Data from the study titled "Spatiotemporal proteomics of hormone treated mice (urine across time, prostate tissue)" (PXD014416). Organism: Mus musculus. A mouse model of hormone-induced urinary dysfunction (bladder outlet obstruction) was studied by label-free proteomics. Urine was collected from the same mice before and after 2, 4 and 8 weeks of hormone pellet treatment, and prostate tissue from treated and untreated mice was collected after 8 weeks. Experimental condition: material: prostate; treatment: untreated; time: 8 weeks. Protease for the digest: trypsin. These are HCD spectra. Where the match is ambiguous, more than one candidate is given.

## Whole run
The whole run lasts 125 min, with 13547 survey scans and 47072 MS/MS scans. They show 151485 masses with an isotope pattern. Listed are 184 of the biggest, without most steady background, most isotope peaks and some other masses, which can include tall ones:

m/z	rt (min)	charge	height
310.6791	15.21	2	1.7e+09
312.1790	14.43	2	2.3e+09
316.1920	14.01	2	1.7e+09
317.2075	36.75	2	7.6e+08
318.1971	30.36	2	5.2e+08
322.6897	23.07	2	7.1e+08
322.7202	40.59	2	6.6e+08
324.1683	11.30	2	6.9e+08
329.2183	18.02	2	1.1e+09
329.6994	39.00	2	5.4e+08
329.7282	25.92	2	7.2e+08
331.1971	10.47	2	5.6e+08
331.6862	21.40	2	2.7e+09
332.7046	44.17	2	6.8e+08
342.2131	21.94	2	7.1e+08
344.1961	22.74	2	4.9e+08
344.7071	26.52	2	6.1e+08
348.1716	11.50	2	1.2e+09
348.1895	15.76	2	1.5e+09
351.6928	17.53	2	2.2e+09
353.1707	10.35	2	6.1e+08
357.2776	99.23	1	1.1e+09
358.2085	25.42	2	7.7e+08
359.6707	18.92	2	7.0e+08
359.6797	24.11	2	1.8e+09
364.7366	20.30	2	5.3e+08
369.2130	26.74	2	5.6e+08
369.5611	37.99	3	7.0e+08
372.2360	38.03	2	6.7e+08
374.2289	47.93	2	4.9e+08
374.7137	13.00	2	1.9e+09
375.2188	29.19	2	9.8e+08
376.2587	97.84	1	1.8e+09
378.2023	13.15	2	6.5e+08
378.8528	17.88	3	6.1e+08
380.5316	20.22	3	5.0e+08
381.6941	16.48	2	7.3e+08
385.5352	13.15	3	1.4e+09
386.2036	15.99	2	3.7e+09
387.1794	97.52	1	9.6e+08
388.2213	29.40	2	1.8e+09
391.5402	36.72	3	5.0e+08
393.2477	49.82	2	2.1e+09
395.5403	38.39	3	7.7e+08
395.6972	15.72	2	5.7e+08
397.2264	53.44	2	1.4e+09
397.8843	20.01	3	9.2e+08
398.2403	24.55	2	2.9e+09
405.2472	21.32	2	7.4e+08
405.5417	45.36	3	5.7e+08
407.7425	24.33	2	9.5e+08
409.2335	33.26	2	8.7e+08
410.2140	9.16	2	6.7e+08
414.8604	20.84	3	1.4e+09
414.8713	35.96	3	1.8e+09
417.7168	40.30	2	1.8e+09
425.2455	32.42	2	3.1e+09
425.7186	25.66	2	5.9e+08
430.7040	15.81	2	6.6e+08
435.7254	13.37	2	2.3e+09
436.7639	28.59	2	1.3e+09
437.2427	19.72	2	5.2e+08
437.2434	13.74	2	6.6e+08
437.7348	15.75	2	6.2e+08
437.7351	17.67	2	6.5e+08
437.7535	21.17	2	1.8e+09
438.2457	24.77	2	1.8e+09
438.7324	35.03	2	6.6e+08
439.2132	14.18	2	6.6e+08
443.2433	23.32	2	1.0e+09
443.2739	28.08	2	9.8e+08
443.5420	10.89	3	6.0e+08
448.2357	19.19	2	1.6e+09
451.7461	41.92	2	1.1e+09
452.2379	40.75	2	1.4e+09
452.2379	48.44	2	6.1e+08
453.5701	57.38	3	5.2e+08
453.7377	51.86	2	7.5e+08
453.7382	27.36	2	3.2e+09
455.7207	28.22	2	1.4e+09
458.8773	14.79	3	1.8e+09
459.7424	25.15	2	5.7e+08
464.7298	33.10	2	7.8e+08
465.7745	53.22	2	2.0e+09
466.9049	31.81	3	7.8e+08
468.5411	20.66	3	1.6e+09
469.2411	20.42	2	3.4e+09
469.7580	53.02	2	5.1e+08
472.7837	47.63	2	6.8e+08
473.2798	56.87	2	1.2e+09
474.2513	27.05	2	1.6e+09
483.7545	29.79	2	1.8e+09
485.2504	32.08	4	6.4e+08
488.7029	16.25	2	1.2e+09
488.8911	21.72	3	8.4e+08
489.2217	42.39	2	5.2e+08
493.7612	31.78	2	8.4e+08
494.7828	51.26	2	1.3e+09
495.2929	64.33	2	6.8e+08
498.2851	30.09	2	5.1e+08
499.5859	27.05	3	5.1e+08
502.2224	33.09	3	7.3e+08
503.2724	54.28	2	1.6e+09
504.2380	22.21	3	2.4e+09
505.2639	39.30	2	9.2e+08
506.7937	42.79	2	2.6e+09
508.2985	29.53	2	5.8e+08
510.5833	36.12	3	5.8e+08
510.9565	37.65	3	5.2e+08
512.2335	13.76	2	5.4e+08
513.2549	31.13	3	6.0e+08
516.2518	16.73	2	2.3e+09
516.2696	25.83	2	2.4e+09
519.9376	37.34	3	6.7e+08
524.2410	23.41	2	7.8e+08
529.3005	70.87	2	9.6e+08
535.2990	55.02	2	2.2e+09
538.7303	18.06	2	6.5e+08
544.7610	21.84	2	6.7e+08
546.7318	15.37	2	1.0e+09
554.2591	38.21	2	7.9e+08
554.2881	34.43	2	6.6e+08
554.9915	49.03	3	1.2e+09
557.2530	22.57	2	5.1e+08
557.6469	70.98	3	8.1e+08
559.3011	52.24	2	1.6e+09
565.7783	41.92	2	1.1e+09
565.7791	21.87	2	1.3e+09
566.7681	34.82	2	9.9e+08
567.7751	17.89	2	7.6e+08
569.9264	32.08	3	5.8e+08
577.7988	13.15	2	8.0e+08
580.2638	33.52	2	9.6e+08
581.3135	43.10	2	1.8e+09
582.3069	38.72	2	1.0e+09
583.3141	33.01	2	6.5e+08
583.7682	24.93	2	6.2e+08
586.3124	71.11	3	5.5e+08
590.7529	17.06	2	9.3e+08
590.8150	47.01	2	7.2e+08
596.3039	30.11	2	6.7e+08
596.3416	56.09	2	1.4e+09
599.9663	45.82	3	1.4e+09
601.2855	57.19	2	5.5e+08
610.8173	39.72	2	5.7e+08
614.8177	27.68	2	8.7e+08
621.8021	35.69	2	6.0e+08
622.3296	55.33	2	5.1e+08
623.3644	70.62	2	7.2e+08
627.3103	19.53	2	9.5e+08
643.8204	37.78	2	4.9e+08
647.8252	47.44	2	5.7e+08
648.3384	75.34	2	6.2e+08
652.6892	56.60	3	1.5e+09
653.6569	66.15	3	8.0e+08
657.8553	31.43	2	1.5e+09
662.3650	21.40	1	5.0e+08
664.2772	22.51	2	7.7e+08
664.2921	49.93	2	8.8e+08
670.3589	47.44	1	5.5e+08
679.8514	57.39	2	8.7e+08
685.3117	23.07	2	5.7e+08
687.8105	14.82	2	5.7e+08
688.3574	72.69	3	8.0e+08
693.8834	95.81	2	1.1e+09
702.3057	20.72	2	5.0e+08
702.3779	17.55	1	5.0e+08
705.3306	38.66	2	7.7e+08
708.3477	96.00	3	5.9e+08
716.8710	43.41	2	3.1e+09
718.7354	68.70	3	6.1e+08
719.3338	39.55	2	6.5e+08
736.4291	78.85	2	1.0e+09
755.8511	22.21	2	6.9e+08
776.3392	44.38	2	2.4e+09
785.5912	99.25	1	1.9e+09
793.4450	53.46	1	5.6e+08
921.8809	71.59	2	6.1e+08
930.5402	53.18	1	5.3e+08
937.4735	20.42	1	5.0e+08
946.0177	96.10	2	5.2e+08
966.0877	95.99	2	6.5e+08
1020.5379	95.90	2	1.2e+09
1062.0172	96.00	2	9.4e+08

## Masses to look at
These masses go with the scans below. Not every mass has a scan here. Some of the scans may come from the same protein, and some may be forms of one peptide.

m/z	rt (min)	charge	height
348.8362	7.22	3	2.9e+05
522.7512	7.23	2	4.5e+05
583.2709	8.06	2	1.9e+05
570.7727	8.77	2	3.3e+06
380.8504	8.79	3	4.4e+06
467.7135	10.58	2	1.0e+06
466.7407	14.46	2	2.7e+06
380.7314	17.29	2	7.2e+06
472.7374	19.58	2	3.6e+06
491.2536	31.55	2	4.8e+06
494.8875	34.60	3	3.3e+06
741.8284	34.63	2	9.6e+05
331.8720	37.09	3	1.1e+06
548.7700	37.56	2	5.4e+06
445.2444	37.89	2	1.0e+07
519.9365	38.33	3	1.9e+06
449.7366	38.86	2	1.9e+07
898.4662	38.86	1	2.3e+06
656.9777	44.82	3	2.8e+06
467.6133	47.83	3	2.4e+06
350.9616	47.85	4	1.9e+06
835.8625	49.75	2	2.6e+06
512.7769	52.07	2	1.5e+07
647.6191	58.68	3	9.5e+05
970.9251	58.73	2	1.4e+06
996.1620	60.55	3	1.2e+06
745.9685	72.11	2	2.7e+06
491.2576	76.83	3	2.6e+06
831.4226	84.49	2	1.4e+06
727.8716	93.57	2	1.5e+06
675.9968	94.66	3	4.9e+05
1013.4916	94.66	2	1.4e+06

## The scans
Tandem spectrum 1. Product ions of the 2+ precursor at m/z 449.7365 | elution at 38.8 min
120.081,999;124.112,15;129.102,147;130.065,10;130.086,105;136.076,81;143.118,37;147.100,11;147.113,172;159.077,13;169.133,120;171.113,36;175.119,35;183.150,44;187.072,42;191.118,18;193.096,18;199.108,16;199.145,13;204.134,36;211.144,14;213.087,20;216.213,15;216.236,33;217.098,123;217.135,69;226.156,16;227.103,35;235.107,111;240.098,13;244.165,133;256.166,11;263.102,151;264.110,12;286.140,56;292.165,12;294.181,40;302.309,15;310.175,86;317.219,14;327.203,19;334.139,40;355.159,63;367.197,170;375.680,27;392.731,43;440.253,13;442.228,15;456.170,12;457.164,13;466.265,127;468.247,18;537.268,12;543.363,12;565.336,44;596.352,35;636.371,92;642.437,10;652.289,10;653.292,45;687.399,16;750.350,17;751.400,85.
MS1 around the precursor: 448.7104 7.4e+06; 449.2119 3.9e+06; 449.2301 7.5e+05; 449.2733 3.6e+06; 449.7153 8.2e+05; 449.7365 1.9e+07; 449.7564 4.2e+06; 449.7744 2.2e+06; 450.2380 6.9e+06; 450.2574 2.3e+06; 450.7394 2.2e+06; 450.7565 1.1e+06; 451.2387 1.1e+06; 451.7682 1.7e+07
Fragment annotation: 120.081 immonium F, 129.102 y1-H2O+, 130.086 y1-NH3+, 136.076 immonium Y, 143.118 int AV-CO, 147.113 y1+, 159.077 int DA-CO, 171.113 int AV, 187.072 int DA, 199.145 int VV, 235.107 a2+, 256.166 int VVG, 263.102 b2+, 286.140 int DAV, 292.165 y2-H2O+, 310.175 y2+, 327.203 int AVVG, 334.139 b3+, 367.197 y3+, 466.265 y4+, 565.336 y5+, 636.371 y6+, 751.400 y7+
Hits: {"FDAVVGYK": 0.99}

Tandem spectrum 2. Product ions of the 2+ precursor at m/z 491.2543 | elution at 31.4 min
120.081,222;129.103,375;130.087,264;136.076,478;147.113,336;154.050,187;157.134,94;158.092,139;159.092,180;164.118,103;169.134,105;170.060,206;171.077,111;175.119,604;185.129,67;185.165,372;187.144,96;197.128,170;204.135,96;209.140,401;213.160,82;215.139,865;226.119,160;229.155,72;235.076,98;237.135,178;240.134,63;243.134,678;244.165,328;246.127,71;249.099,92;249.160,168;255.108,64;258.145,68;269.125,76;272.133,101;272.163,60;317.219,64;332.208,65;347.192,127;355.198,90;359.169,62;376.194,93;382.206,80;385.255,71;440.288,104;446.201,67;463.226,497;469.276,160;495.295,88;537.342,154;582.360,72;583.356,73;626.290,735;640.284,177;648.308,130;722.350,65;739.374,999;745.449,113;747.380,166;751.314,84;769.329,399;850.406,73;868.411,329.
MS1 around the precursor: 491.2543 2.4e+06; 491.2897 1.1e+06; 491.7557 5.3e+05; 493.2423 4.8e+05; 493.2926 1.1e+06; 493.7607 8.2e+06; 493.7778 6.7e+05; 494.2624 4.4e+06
Fragment annotation: 136.076 immonium Y, 158.092 y1-NH3+, 175.119 y1+, 215.139 a2+, 243.134 b2+, 272.133 y2-NH3+, 359.169 y3-NH3+, 376.194 y3+, 446.201 y4-NH3+, 463.226 y4+, 626.290 y5+, 722.350 y6-NH3+, 739.374 y6+, 850.406 y7-H2O+, 868.411 y7+
Hits: {"LELYSSNR": 0.99}

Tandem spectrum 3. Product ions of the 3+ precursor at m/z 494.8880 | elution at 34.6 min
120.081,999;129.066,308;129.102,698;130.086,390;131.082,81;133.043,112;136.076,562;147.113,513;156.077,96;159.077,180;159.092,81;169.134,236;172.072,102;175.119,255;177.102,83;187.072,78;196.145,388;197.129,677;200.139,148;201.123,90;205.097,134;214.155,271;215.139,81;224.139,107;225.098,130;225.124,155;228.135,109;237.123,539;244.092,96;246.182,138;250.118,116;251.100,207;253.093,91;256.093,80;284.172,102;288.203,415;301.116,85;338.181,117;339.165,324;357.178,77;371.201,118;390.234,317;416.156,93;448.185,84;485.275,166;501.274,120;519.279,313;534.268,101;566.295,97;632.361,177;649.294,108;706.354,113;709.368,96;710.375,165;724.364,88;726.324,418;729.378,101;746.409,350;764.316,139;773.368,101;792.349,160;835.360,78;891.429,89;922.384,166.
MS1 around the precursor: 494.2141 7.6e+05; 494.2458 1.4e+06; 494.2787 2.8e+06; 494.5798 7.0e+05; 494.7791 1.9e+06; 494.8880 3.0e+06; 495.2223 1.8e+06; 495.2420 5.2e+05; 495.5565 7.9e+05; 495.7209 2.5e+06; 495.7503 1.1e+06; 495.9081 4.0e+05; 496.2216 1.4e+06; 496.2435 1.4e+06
Fragment annotation: 120.081 immonium F, 129.102 y1-H2O+, 130.086 y1-NH3+, 136.076 immonium Y, 147.113 y1+, 177.102 a2+, 205.097 b2+, 284.172 y2+, 301.116 int GNE, 339.165 int NEL-H2O, 357.178 int NEL, 371.201 y3+, 448.185 b4+, 534.268 y4+, 649.294 y5+, 764.316 y6+, 835.360 y7+, 922.384 y8+
Hits: {"FGNELSADDYSHK": 0.99}
Likely also present: QINLEGSVK (2+), giving 246.182 y2+, 390.234 y4+, 519.279 y5+, 632.361 y6+, 746.409 y7+

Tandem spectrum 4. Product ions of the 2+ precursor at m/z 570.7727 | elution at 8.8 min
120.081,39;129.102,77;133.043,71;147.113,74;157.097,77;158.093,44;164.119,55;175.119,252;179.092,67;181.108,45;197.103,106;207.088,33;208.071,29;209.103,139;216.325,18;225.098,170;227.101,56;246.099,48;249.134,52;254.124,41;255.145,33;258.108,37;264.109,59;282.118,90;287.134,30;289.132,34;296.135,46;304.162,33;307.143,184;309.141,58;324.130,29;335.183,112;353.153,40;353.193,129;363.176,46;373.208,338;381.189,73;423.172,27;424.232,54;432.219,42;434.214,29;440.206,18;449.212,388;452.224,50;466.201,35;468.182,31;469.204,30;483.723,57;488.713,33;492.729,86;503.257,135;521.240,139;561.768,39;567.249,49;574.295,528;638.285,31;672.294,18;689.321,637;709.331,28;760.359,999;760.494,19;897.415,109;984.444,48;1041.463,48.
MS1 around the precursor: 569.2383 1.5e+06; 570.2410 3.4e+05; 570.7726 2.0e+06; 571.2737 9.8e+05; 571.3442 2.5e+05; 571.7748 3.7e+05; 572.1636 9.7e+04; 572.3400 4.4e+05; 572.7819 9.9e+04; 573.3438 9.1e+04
Fragment annotation: 129.102 a2+, 157.097 b2+, 158.093 y1-NH3+, 175.119 y1+, 181.108 int HA-CO, 197.103 int SH-CO, 207.088 int SH-H2O, 209.103 int HA, 225.098 int SH, 258.108 int QE, 264.109 int GSH-H2O, 282.118 int GSH, 287.134 y2-NH3+, 296.135 int SHA, 304.162 y2+, 324.130 int HAD, 353.193 a4+, 363.176 b4-H2O+, 381.189 b4+, 424.232 a5+, 432.219 y3+, 434.214 b5-H2O+, 440.206 y8-H2O++, 449.212 y8++, 452.224 b5+, 483.723 b10++, 492.729 y9++, 503.257 y4+, 521.240 y10++, 561.768 precursor-H2O++, 567.249 b6+, 574.295 y5+, 638.285 b7+, 672.294 y6-NH3+, 689.321 y6+, 709.331 b8+, 760.359 y7+, 897.415 y8+, 984.444 y9+, 1041.463 y10+
Hits: {"VGSHADAAQER": 0.99}

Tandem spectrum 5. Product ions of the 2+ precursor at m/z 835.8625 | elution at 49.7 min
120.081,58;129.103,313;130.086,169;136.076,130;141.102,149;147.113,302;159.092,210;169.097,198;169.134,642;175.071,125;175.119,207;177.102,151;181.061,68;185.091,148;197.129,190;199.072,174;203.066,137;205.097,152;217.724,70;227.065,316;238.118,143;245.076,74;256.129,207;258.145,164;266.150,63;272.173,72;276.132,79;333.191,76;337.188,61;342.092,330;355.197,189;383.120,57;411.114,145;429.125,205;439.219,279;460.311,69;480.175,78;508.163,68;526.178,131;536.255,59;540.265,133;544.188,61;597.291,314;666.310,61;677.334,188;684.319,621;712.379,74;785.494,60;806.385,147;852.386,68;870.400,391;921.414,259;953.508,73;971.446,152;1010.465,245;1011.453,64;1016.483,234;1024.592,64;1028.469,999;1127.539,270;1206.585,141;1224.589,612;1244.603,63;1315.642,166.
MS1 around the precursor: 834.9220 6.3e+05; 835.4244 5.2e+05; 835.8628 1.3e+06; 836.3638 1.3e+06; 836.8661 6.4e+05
Fragment annotation: 129.103 y1-H2O+, 130.086 y1-NH3+, 136.076 immonium Y, 147.113 y1+, 159.092 immonium W, 169.134 int PV-CO, 175.071 int DS-CO, 185.091 int SP, 197.129 int PV, 203.066 int DS, 227.065 b2-H2O+, 245.076 b2+, 258.145 y2-H2O+, 342.092 b3-H2O+, 429.125 b4-H2O+, 439.219 y3+, 526.178 b5-H2O+, 540.265 y4+, 544.188 b5+, 597.291 y5+, 666.310 y6-H2O+, 684.319 y6+, 852.386 y7-H2O+, 870.400 y7+, 971.446 y8+, 1010.465 y9-H2O+, 1028.469 y9+, 1127.539 y10+, 1206.585 y11-H2O+, 1224.589 y11+
Hits: {"EDDSPVGTWSGTYEK": 0.99}
Likely also present: APSVANIGSHC[+57.0215]DLSLK (2+), giving 169.097 b2+, 256.129 b3+, 355.197 b4+, 460.311 y4+, 1016.483 y9+

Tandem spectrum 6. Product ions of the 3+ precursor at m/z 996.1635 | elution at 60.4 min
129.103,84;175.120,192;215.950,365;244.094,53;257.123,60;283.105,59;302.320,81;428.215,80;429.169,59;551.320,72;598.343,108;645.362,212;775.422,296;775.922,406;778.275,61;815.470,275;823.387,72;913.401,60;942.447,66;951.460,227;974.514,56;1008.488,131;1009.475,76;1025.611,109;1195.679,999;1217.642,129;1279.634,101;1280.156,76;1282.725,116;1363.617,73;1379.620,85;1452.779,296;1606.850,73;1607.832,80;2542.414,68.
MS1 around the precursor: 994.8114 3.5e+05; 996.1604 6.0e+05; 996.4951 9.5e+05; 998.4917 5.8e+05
Fragment annotation: nothing assigned
Hits: unassigned

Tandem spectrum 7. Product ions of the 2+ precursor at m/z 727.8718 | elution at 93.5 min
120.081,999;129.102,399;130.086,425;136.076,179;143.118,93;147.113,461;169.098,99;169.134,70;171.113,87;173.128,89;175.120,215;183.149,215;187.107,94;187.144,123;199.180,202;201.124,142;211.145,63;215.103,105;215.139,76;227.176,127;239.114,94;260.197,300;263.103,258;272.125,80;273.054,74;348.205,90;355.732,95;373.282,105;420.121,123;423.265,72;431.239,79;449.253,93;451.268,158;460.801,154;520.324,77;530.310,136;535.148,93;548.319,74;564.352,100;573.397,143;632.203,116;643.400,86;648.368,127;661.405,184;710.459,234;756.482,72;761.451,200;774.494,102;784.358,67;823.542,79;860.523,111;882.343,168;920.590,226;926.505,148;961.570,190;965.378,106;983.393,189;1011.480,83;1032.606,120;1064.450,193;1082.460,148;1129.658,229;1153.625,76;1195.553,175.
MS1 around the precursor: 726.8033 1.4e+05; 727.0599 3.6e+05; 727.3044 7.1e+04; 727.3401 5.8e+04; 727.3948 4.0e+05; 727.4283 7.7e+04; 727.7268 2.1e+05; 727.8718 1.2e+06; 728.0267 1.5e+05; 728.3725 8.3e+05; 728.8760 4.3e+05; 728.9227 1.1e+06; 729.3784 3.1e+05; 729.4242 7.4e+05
Fragment annotation: 120.081 immonium F, 129.102 y1-H2O+, 130.086 y1-NH3+, 147.113 y1+, 173.128 int TV-CO, 183.149 int PL-CO, 199.180 int LL-CO, 201.124 int TV, 211.145 int PL, 227.176 int LL, 239.114 int HT, 260.197 y2+, 263.103 int FD, 273.054 b2+, 348.205 int PLH, 355.732 y6++, 373.282 y3+, 420.121 b3+, 449.253 int PLHT, 451.268 int LHTV, 460.801 y8++, 535.148 b4+, 548.319 int PLHTV, 573.397 y5+, 632.203 b5+, 661.405 int PLHTVL, 710.459 y6+, 823.542 y7+, 882.343 b7+, 920.590 y8+, 965.378 b8-H2O+, 983.393 b8+, 1064.450 b9-H2O+, 1082.460 b9+, 1195.553 b10+
Hits: {"C[+39.9949]EFDPLHTVLLK": 0.75}

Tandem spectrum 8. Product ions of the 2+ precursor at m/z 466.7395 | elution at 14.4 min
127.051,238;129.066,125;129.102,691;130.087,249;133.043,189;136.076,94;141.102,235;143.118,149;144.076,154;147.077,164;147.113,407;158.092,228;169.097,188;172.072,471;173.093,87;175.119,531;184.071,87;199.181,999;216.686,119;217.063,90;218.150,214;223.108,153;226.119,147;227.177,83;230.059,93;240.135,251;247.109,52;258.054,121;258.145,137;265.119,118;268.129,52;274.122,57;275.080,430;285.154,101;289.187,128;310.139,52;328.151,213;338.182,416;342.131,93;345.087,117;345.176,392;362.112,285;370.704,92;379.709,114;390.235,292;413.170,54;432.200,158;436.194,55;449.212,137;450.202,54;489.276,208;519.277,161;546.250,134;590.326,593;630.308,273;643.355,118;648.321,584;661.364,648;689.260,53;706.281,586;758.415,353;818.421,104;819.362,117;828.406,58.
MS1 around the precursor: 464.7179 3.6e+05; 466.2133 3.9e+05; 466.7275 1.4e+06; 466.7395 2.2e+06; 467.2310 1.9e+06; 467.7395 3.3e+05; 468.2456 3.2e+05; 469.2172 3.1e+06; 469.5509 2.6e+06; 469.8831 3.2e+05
Fragment annotation: 129.102 y1-H2O+, 130.087 y1-NH3+, 144.076 a2+, 147.113 y1+, 172.072 b2+, 218.150 y2+, 268.129 b3-NH3+, 285.154 b3+, 289.187 y3+, 390.235 y4+, 519.277 y5+, 630.308 y6-H2O+, 648.321 y6+, 818.421 y8+
Hits: {"NGIEETAAK": 0.99}

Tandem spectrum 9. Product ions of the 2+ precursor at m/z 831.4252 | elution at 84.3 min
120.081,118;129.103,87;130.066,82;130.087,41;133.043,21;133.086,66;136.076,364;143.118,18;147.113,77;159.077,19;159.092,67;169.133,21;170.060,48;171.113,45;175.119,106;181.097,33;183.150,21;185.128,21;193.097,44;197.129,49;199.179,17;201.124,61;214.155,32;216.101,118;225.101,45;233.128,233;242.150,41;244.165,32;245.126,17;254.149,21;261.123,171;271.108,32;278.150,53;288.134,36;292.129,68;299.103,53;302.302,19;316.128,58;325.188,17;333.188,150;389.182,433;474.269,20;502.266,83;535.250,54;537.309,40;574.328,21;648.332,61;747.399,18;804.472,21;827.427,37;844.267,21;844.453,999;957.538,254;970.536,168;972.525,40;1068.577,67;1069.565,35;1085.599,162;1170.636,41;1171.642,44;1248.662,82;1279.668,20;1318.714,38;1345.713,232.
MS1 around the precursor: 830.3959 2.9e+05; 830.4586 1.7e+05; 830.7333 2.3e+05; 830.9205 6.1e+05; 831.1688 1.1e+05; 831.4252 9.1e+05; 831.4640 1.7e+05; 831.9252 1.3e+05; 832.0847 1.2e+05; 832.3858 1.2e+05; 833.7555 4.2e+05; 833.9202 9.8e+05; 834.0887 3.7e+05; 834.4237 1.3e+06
Fragment annotation: 136.076 immonium Y, 159.077 int AS, 159.092 immonium W, 169.133 int PV-CO, 175.119 y1+, 197.129 int PV, 201.124 int LS, 214.155 int QL-CO, 233.128 int PY-CO, 242.150 int QL, 245.126 y2-NH3+, 261.123 int PY, 288.134 a2+, 292.129 int YQ, 316.128 b2+, 333.188 y3+, 389.182 int PYQ, 502.266 int PYQL, 535.250 y5+, 648.332 y6+, 747.399 y7+, 827.427 y8-NH3+, 844.453 y8+, 957.538 y9+, 1068.577 y10-NH3+, 1085.599 y10+, 1248.662 y11+, 1345.713 y12+
Hits: {"WEPYQLPVLSDASR isolated at M+1": 0.99}

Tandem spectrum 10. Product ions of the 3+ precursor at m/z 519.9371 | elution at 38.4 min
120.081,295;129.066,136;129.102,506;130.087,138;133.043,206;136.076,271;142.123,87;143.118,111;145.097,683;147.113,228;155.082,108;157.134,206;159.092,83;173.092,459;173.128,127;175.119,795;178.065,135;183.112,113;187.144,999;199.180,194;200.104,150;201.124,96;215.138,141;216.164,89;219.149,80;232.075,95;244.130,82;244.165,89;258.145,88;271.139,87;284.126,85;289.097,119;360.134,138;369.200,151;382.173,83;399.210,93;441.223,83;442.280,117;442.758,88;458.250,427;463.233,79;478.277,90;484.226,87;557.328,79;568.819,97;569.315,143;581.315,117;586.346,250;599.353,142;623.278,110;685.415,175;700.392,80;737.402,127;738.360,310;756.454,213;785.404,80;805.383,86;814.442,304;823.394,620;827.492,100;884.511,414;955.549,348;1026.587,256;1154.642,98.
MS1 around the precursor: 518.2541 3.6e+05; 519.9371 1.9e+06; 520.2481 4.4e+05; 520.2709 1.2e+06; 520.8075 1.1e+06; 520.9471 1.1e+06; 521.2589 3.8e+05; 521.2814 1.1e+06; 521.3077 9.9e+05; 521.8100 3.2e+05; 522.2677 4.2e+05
Fragment annotation: nothing assigned
Hits: unassigned

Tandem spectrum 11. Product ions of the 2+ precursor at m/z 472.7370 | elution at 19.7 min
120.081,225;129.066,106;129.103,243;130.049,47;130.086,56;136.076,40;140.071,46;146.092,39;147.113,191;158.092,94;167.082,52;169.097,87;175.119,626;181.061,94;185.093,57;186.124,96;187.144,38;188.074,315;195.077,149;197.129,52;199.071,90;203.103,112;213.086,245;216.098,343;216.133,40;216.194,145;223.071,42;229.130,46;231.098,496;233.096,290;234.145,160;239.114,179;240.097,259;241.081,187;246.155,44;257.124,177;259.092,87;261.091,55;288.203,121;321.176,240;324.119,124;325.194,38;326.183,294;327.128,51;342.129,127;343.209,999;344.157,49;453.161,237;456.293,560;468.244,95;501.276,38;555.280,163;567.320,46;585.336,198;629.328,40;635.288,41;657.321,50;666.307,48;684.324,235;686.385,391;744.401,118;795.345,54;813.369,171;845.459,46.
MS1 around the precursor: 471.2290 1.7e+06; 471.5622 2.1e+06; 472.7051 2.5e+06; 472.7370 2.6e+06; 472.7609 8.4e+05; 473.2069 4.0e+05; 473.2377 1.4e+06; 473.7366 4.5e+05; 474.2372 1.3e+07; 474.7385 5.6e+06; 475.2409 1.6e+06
Fragment annotation: 158.092 y1-NH3+, 169.097 int PA, 175.119 y1+, 229.130 y2-NH3+, 231.098 a2+, 241.081 b2-H2O+, 246.155 y2+, 259.092 b2+, 326.183 y3-NH3+, 342.129 b3-H2O+, 343.209 y3+, 456.293 y4+, 567.320 y5-H2O+, 585.336 y5+, 686.385 y6+
Hits: {"EETEIPAR": 0.99}

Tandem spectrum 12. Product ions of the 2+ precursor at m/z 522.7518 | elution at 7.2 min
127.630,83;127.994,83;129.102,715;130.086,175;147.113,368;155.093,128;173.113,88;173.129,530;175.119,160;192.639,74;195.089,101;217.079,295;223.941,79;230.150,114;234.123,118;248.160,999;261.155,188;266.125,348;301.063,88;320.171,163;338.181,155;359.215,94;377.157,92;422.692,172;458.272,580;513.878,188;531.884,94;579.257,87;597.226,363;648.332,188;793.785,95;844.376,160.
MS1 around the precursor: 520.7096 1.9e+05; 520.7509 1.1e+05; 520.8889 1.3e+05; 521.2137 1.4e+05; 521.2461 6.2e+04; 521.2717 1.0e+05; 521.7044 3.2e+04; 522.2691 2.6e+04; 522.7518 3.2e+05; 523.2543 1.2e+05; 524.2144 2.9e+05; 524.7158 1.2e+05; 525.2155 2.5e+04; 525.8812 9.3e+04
Fragment annotation: 129.102 y1-H2O+, 130.086 y1-NH3+, 147.113 y1+, 173.129 a2+, 230.150 y2-H2O+, 248.160 y2+, 266.125 int HQ, 320.171 b3-H2O+, 338.181 b3+, 422.692 y7++, 579.257 y5+, 844.376 y7+
Hits: {"SIHQESDTK": 0.99}

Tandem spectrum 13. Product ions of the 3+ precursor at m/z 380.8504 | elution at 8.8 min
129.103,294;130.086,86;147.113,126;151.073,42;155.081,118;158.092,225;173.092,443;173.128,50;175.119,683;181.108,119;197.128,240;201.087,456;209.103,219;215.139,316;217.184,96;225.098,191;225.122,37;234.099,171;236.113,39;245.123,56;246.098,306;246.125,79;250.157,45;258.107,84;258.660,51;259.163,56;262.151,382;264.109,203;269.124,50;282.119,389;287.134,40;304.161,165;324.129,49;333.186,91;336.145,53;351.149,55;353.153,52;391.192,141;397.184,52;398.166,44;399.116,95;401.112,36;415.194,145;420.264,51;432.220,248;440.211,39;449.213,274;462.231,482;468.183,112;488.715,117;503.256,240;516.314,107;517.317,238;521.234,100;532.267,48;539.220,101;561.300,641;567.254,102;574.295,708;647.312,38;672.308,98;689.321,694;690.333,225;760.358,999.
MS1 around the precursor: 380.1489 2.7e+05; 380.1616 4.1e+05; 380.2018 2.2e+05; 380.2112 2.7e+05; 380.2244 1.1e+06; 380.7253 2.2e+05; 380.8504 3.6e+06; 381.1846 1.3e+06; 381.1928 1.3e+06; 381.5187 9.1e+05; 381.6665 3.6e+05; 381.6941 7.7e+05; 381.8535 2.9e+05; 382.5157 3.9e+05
The same neutral mass as scan 4, at another charge and at about the same time. Shared peaks include that scan's y2+, y3+, y4+, y5+, y6+, y7+, y8++ and y10++.
Fragment annotation: 129.103 a2+, 158.092 y1-NH3+, 175.119 y1+, 181.108 int HA-CO, 209.103 int HA, 225.098 int SH, 258.107 int QE, 264.109 int GSH-H2O, 282.119 int GSH, 287.134 y2-NH3+, 304.161 y2+, 324.129 int HAD, 415.194 y3-NH3+, 432.220 y3+, 440.211 y8-H2O++, 449.213 y8++, 503.256 y4+, 521.234 y10++, 567.254 b6+, 574.295 y5+, 689.321 y6+, 760.358 y7+
Hits: {"VGSHADAAQER": 0.99}

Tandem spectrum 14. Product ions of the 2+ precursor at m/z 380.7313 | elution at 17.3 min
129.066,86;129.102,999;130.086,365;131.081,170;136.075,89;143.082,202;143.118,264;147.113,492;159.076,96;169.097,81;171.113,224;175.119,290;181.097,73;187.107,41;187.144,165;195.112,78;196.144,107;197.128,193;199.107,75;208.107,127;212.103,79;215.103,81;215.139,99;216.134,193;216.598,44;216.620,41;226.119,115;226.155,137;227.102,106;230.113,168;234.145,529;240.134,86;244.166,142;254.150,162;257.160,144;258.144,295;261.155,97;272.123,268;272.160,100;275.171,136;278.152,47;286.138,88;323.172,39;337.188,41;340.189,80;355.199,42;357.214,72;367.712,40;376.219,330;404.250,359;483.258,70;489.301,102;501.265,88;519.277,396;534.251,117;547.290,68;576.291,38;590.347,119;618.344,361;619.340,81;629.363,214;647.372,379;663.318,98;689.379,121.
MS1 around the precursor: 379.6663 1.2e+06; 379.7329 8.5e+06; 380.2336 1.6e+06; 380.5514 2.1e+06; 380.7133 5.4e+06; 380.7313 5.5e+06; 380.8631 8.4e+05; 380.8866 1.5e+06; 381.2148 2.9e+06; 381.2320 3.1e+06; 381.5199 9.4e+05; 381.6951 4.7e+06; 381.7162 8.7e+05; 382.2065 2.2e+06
Fragment annotation: 129.102 y1-H2O+, 130.086 y1-NH3+, 143.118 a2+, 147.113 y1+, 171.113 b2+, 244.166 a3+, 254.150 b3-H2O+, 257.160 y2-H2O+, 258.144 y2-NH3+, 272.160 b3+, 275.171 y2+, 376.219 y3+, 489.301 y4+, 590.347 y5+, 629.363 y6-H2O+, 647.372 y6+
Hits: {"LGTLTQK": 0.99}

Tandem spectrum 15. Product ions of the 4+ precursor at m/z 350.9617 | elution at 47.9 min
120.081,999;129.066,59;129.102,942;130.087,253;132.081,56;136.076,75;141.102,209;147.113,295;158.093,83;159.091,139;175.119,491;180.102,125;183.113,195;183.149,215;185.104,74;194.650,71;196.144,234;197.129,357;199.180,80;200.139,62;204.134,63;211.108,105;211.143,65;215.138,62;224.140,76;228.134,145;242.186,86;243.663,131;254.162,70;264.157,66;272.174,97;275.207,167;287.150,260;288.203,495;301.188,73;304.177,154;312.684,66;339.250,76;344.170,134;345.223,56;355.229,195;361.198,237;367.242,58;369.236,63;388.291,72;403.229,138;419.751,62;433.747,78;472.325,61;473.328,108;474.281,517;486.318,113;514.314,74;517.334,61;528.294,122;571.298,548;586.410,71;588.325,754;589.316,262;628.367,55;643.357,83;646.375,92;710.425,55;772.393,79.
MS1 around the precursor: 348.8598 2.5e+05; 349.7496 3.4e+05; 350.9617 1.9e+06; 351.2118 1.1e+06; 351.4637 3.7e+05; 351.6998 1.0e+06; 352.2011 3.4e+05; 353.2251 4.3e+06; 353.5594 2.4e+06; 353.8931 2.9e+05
Fragment annotation: 120.081 immonium F, 129.102 y1-H2O+, 130.087 y1-NH3+, 147.113 y1+, 194.650 y3++, 224.140 b2-H2O+, 264.157 b4-H2O++, 275.207 y2+, 312.684 b5-H2O++, 367.242 int RPI, 388.291 y3+, 419.751 y7-H2O++, 433.747 b7-H2O++, 514.314 int LFRP, 517.334 y4+, 528.294 b4-NH3+, 628.367 y5-H2O+, 646.375 y5+
Hits: {"QLFRPIEELKK": 0.99}

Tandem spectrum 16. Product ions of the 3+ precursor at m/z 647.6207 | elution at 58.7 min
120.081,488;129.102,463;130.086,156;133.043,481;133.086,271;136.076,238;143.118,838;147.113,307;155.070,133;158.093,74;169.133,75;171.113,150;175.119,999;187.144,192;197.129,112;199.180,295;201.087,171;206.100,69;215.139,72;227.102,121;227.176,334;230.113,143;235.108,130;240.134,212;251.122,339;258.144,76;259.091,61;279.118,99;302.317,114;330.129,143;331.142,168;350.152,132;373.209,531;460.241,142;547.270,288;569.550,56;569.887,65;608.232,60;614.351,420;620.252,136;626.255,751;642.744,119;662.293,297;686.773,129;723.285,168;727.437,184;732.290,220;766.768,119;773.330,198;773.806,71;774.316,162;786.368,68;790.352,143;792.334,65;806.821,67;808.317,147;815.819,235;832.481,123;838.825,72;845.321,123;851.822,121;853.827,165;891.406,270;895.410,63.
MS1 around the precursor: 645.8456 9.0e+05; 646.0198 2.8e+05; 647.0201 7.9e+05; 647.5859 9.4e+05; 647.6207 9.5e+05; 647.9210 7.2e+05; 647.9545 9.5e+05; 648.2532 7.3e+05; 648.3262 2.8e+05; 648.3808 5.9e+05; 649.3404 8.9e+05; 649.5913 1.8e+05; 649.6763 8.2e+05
Fragment annotation: 120.081 immonium F, 129.102 y1-H2O+, 130.086 y1-NH3+, 147.113 y1+, 251.122 a2+, 258.144 y2-H2O+, 279.118 b2+, 330.129 int AEE, 350.152 b3+, 373.209 y3+, 460.241 y4+, 547.270 y5+, 608.232 b5+, 662.293 y6+, 773.330 y7-NH3+, 790.352 y7+, 808.317 b7+, 891.406 y8+
Hits: {"MFAEEEAELTQDSSPEK": 0.99}

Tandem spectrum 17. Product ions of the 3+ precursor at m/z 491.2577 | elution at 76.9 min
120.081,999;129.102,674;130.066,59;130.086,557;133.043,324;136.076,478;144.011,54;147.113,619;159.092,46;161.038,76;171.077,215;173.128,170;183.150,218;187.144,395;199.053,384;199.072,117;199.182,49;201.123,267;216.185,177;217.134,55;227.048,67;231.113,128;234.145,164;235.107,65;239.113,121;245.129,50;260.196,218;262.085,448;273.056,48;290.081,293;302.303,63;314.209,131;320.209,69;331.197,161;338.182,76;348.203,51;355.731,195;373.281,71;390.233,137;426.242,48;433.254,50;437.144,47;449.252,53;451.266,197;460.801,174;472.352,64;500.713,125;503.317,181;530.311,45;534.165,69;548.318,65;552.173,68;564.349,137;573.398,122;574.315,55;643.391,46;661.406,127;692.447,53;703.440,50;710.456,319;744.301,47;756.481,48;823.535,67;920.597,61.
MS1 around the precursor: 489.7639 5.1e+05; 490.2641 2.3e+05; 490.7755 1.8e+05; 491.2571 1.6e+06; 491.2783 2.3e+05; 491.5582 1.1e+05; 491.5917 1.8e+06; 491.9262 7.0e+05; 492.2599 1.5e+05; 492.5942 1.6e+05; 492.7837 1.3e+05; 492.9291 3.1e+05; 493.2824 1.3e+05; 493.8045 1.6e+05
Fragment annotation: 120.081 immonium F, 129.102 y1-H2O+, 130.086 y1-NH3+, 133.043 a1+, 147.113 y1+, 173.128 int TV-CO, 187.144 y3++, 201.123 int TV, 239.113 int HT, 260.196 y2+, 262.085 a2+, 290.081 b2+, 314.209 int TVL, 338.182 int HTV, 348.203 int PLH, 355.731 y6++, 373.281 y3+, 437.144 b3+, 449.252 int PLHT, 451.266 int LHTV, 460.801 y8++, 472.352 y4+, 500.713 b8++, 534.165 b4-H2O+, 548.318 int PLHTV, 552.173 b4+, 573.398 y5+, 661.406 int PLHTVL, 692.447 y6-H2O+, 710.456 y6+, 744.301 b6-H2O+, 823.535 y7+, 920.597 y8+
Hits: {"C[+57.0215]EFDPLHTVLLK": 0.99}

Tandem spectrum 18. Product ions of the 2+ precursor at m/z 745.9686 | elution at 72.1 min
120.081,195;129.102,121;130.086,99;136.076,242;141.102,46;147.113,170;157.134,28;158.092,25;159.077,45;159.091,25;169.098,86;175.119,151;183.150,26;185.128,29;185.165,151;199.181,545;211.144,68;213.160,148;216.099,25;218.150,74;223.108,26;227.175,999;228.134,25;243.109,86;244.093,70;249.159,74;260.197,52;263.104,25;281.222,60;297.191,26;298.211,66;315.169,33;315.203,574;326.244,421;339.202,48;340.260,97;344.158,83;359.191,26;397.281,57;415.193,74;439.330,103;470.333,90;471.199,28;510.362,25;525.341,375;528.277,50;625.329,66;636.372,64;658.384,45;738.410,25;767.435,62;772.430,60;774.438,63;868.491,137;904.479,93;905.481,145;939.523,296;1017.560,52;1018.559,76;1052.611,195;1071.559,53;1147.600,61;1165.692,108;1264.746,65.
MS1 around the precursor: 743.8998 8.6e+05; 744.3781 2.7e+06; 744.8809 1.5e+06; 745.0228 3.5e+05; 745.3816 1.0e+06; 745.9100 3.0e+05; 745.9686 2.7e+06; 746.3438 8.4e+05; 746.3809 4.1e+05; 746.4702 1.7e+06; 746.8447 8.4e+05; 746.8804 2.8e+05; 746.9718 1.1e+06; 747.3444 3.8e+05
Fragment annotation: 129.102 y1-H2O+, 130.086 y1-NH3+, 141.102 int PA-CO, 147.113 y1+, 157.134 int LA-CO, 169.098 int PA, 183.150 int PL-CO, 185.128 int LA, 185.165 int LV-CO, 199.181 a2+, 211.144 int PL, 213.160 int LV, 216.099 int TN, 218.150 y2+, 227.175 b2+, 243.109 int NQ, 297.191 y3-H2O+, 298.211 int ILA, 315.203 y3+, 326.244 b3+, 339.202 int QPL, 344.158 int TNQ, 397.281 int VILA, 415.193 int ATNQ, 439.330 b4+, 525.341 y5+, 636.372 y6-NH3+, 767.435 y7+, 868.491 y8+, 939.523 y9+, 1052.611 y10+, 1165.692 y11+
Hits: {"LLVILATNQPLPAK": 0.99}

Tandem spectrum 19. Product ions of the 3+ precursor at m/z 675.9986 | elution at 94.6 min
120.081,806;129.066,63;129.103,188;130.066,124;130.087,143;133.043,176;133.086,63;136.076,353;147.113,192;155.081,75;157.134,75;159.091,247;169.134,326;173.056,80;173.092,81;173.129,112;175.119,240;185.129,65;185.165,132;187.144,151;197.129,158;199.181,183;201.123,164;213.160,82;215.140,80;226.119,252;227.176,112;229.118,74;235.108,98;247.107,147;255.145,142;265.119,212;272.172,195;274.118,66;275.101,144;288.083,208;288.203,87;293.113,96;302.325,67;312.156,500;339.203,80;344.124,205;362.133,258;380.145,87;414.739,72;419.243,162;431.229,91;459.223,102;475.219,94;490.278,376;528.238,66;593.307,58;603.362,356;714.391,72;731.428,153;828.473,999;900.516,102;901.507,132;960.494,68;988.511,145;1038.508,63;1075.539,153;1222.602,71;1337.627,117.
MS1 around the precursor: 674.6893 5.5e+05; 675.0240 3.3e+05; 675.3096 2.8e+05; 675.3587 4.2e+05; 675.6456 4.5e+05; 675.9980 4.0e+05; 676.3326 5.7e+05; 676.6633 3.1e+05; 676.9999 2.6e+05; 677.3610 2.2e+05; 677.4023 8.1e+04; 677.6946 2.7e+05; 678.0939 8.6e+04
Fragment annotation: 120.081 immonium F, 133.043 immonium C(cam), 136.076 immonium Y, 157.134 int LA-CO, 169.134 int PV-CO, 173.129 int SL-CO, 175.119 y1+, 185.129 int LA, 197.129 int PV, 201.123 int SL, 226.119 int PQ, 235.108 int FS, 255.145 y2-NH3+, 265.119 a2+, 272.172 y2+, 275.101 b2-H2O+, 293.113 b2+, 312.156 int PVD, 339.203 int PQL, 362.133 b3-H2O+, 380.145 b3+, 414.739 y7++, 419.243 y3+, 459.223 int PVDF, 475.219 b4-H2O+, 490.278 y4+, 603.362 y5+, 714.391 y6-NH3+, 731.428 y6+, 828.473 y7+, 988.511 y8+, 1075.539 y9+, 1222.602 y10+, 1337.627 y11+
Hits: {"EYSLPVDFSC[+57.0215]PQLAFPR": 0.99}

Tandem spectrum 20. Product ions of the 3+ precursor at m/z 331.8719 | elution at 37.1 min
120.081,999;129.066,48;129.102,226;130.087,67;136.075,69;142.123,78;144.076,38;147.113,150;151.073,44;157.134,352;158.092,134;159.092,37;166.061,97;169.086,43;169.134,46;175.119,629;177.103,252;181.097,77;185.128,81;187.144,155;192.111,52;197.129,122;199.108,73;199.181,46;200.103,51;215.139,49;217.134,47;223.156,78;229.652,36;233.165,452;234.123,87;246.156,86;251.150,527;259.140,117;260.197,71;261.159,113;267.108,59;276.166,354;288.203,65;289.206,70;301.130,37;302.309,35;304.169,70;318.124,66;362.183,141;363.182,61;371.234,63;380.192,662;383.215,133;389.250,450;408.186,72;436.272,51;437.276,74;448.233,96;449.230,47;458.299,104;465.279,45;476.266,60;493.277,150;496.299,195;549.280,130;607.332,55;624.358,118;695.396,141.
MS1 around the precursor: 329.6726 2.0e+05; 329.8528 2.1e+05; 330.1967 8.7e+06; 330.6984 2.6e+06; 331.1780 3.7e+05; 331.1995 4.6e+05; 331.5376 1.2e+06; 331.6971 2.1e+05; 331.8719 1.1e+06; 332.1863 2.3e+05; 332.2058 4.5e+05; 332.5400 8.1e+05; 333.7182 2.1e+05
Fragment annotation: 157.134 a2+, 158.092 y1-NH3+, 175.119 y1+, 185.128 b2+, 192.111 y3++, 246.156 y2+, 304.169 y5-NH3++, 383.215 y3+, 496.299 y4+, 607.332 y5-NH3+, 624.358 y5+, 695.396 y6+
Hits: {"ALLAQLHAR isolated at M+1": 0.99}

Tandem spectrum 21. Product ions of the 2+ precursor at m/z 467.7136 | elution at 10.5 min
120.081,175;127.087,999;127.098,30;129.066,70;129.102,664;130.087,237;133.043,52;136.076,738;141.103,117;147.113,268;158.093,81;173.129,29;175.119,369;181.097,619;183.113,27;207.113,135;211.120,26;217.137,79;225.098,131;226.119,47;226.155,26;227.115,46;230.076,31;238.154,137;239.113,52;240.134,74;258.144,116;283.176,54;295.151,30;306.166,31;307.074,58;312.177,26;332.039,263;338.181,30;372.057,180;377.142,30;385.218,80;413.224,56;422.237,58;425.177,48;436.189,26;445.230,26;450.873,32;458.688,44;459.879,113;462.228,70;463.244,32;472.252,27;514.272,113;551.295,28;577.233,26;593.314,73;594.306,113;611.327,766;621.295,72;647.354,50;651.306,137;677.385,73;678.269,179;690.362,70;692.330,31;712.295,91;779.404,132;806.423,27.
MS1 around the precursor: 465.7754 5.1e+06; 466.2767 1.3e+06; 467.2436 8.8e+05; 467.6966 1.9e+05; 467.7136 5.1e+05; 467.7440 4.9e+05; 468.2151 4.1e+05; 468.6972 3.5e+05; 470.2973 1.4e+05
Fragment annotation: 133.043 immonium C(cam), 136.076 immonium Y, 158.093 y1-NH3+, 175.119 y1+, 295.151 y2-NH3+, 306.166 y5++, 312.177 y2+, 413.224 y3+, 514.272 y4+, 593.314 y5-H2O+, 611.327 y5+
Hits: {"YC[+57.0215]PTTHR": 0.99}

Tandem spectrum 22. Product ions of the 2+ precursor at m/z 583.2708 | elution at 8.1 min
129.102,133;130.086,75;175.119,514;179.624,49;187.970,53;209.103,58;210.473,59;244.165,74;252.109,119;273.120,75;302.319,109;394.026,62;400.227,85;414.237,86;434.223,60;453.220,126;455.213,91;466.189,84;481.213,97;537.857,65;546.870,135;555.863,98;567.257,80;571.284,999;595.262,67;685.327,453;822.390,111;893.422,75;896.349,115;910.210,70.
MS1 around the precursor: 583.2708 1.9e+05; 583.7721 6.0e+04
Fragment annotation: 175.119 y1+, 209.103 int AH, 252.109 int HN, 273.120 b3+, 453.220 a5+, 481.213 b5+, 571.284 y5+, 595.262 b6+, 685.327 y6+, 822.390 y7+, 893.422 y8+
Hits: {"ASNAHNPPSDR": 0.99}

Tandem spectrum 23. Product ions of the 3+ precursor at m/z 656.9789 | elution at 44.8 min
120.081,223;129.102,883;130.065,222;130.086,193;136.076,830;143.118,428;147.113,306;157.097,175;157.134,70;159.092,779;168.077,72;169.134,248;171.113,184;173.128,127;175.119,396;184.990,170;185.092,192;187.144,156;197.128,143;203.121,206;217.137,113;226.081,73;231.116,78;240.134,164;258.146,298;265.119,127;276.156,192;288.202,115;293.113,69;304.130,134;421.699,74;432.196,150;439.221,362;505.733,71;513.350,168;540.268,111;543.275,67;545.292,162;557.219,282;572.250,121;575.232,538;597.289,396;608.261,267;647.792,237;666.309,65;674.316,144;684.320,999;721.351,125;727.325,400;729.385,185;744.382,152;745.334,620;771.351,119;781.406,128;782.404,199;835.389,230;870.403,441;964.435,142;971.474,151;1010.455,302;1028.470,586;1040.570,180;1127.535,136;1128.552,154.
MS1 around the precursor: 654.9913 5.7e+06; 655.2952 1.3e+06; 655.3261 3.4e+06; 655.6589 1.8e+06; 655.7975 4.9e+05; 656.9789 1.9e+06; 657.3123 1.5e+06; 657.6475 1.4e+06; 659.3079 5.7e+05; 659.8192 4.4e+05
Relative to scan 5, this peptide measures about 298.20 Da heavier. Recurring here: that scan's y1+, y3+, y4+, y5+, y6+, y7+, y9+ and y10+. Shifted by that mass: that scan's b2+ to 543.275 (b5+ here).
Fragment annotation: 129.102 y1-H2O+, 130.086 y1-NH3+, 136.076 immonium Y, 143.118 a2+, 147.113 y1+, 157.097 int VG, 159.092 immonium W, 169.134 int PV-CO, 171.113 b2+, 185.092 int SP, 197.128 int PV, 258.146 y2-H2O+, 265.119 int TY, 276.156 y2+, 293.113 int YE, 421.699 b8++, 439.221 y3+, 505.733 y9-H2O++, 540.268 y4+, 543.275 b5+, 597.289 y5+, 647.792 y12-NH3++, 666.309 y6-H2O+, 684.320 y6+, 727.325 b7-H2O+, 745.334 b7+, 771.351 y14++, 870.403 y7+, 1010.455 y9-H2O+, 1028.470 y9+, 1127.535 y10+
Hits: {"AVKEDDSPVGTWSGTYEK": 0.99}

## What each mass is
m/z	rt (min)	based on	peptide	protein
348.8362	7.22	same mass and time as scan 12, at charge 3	SIHQESDTK	Sil1
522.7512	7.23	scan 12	SIHQESDTK	Sil1
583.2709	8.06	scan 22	ASNAHNPPSDR	Slc16a7
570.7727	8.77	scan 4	VGSHADAAQER	Cavin3
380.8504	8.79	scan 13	VGSHADAAQER	Cavin3
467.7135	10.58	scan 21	YC[+57.0215]PTTHR	A4galt
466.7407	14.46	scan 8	NGIEETAAK	Hsd17b11
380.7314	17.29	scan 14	LGTLTQK	Actn2 (or a close relative)
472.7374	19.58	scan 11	EETEIPAR	Cavin3
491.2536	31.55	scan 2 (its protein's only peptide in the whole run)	LELYSSNR	Tm9sf4 (rests on one peptide)
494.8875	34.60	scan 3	FGNELSADDYSHK	Plcb4
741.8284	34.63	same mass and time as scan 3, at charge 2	FGNELSADDYSHK	Plcb4
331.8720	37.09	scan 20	ALLAQLHAR isolated at M+1	A4galt
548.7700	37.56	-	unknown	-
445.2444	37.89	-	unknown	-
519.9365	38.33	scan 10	unknown	-
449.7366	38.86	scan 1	FDAVVGYK	Hsd17b11
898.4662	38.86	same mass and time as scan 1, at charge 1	FDAVVGYK	Hsd17b11
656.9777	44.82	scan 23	AVKEDDSPVGTWSGTYEK	Plet1
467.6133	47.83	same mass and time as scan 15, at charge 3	QLFRPIEELKK	Sil1
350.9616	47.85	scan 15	QLFRPIEELKK	Sil1
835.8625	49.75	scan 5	EDDSPVGTWSGTYEK	Plet1
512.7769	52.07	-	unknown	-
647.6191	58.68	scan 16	MFAEEEAELTQDSSPEK	Sil1
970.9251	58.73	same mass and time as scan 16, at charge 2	MFAEEEAELTQDSSPEK	Sil1
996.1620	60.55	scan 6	unknown	-
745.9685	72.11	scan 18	LLVILATNQPLPAK	Sil1
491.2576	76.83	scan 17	C[+57.0215]EFDPLHTVLLK	Cobll1
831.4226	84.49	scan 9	WEPYQLPVLSDASR isolated at M+1	A4galt
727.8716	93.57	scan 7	C[+39.9949]EFDPLHTVLLK (uncertain)	Cobll1, if the peptide is right
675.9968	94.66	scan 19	EYSLPVDFSC[+57.0215]PQLAFPR	A4galt
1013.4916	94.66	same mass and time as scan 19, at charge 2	EYSLPVDFSC[+57.0215]PQLAFPR	A4galt

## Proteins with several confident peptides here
- Scans 1 and 8: 2 peptides of Estradiol 17-beta-dehydrogenase 11 (Hsd17b11, Q9EQ06). These scans cover residues 71-79 and 289-296 of its 298 residues.
- Scans 4, 11 and 13: 2 peptides of Caveolae-associated protein 3 (Cavin3, Q91VJ2). These scans cover residues 88-98 and 129-136 of its 260 residues.
- Scans 5 and 23: 2 peptides of Placenta-expressed transcript 1 protein (Plet1, Q8VEN2). These scans cover residues 77-94 of its 237 residues.
- Scans 9, 19, 20 and 21: 4 peptides of Lactosylceramide 4-alpha-galactosyltransferase (A4galt, Q67BJ4). These scans cover residues 62-78, 172-185 and 338-353 of its 359 residues.
- Scans 12, 15, 16 and 18: 4 peptides of Nucleotide exchange factor SIL1 (Sil1, Q9EPK6). These scans cover residues 46-54, 163-173, 277-290 and 348-364 of its 465 residues.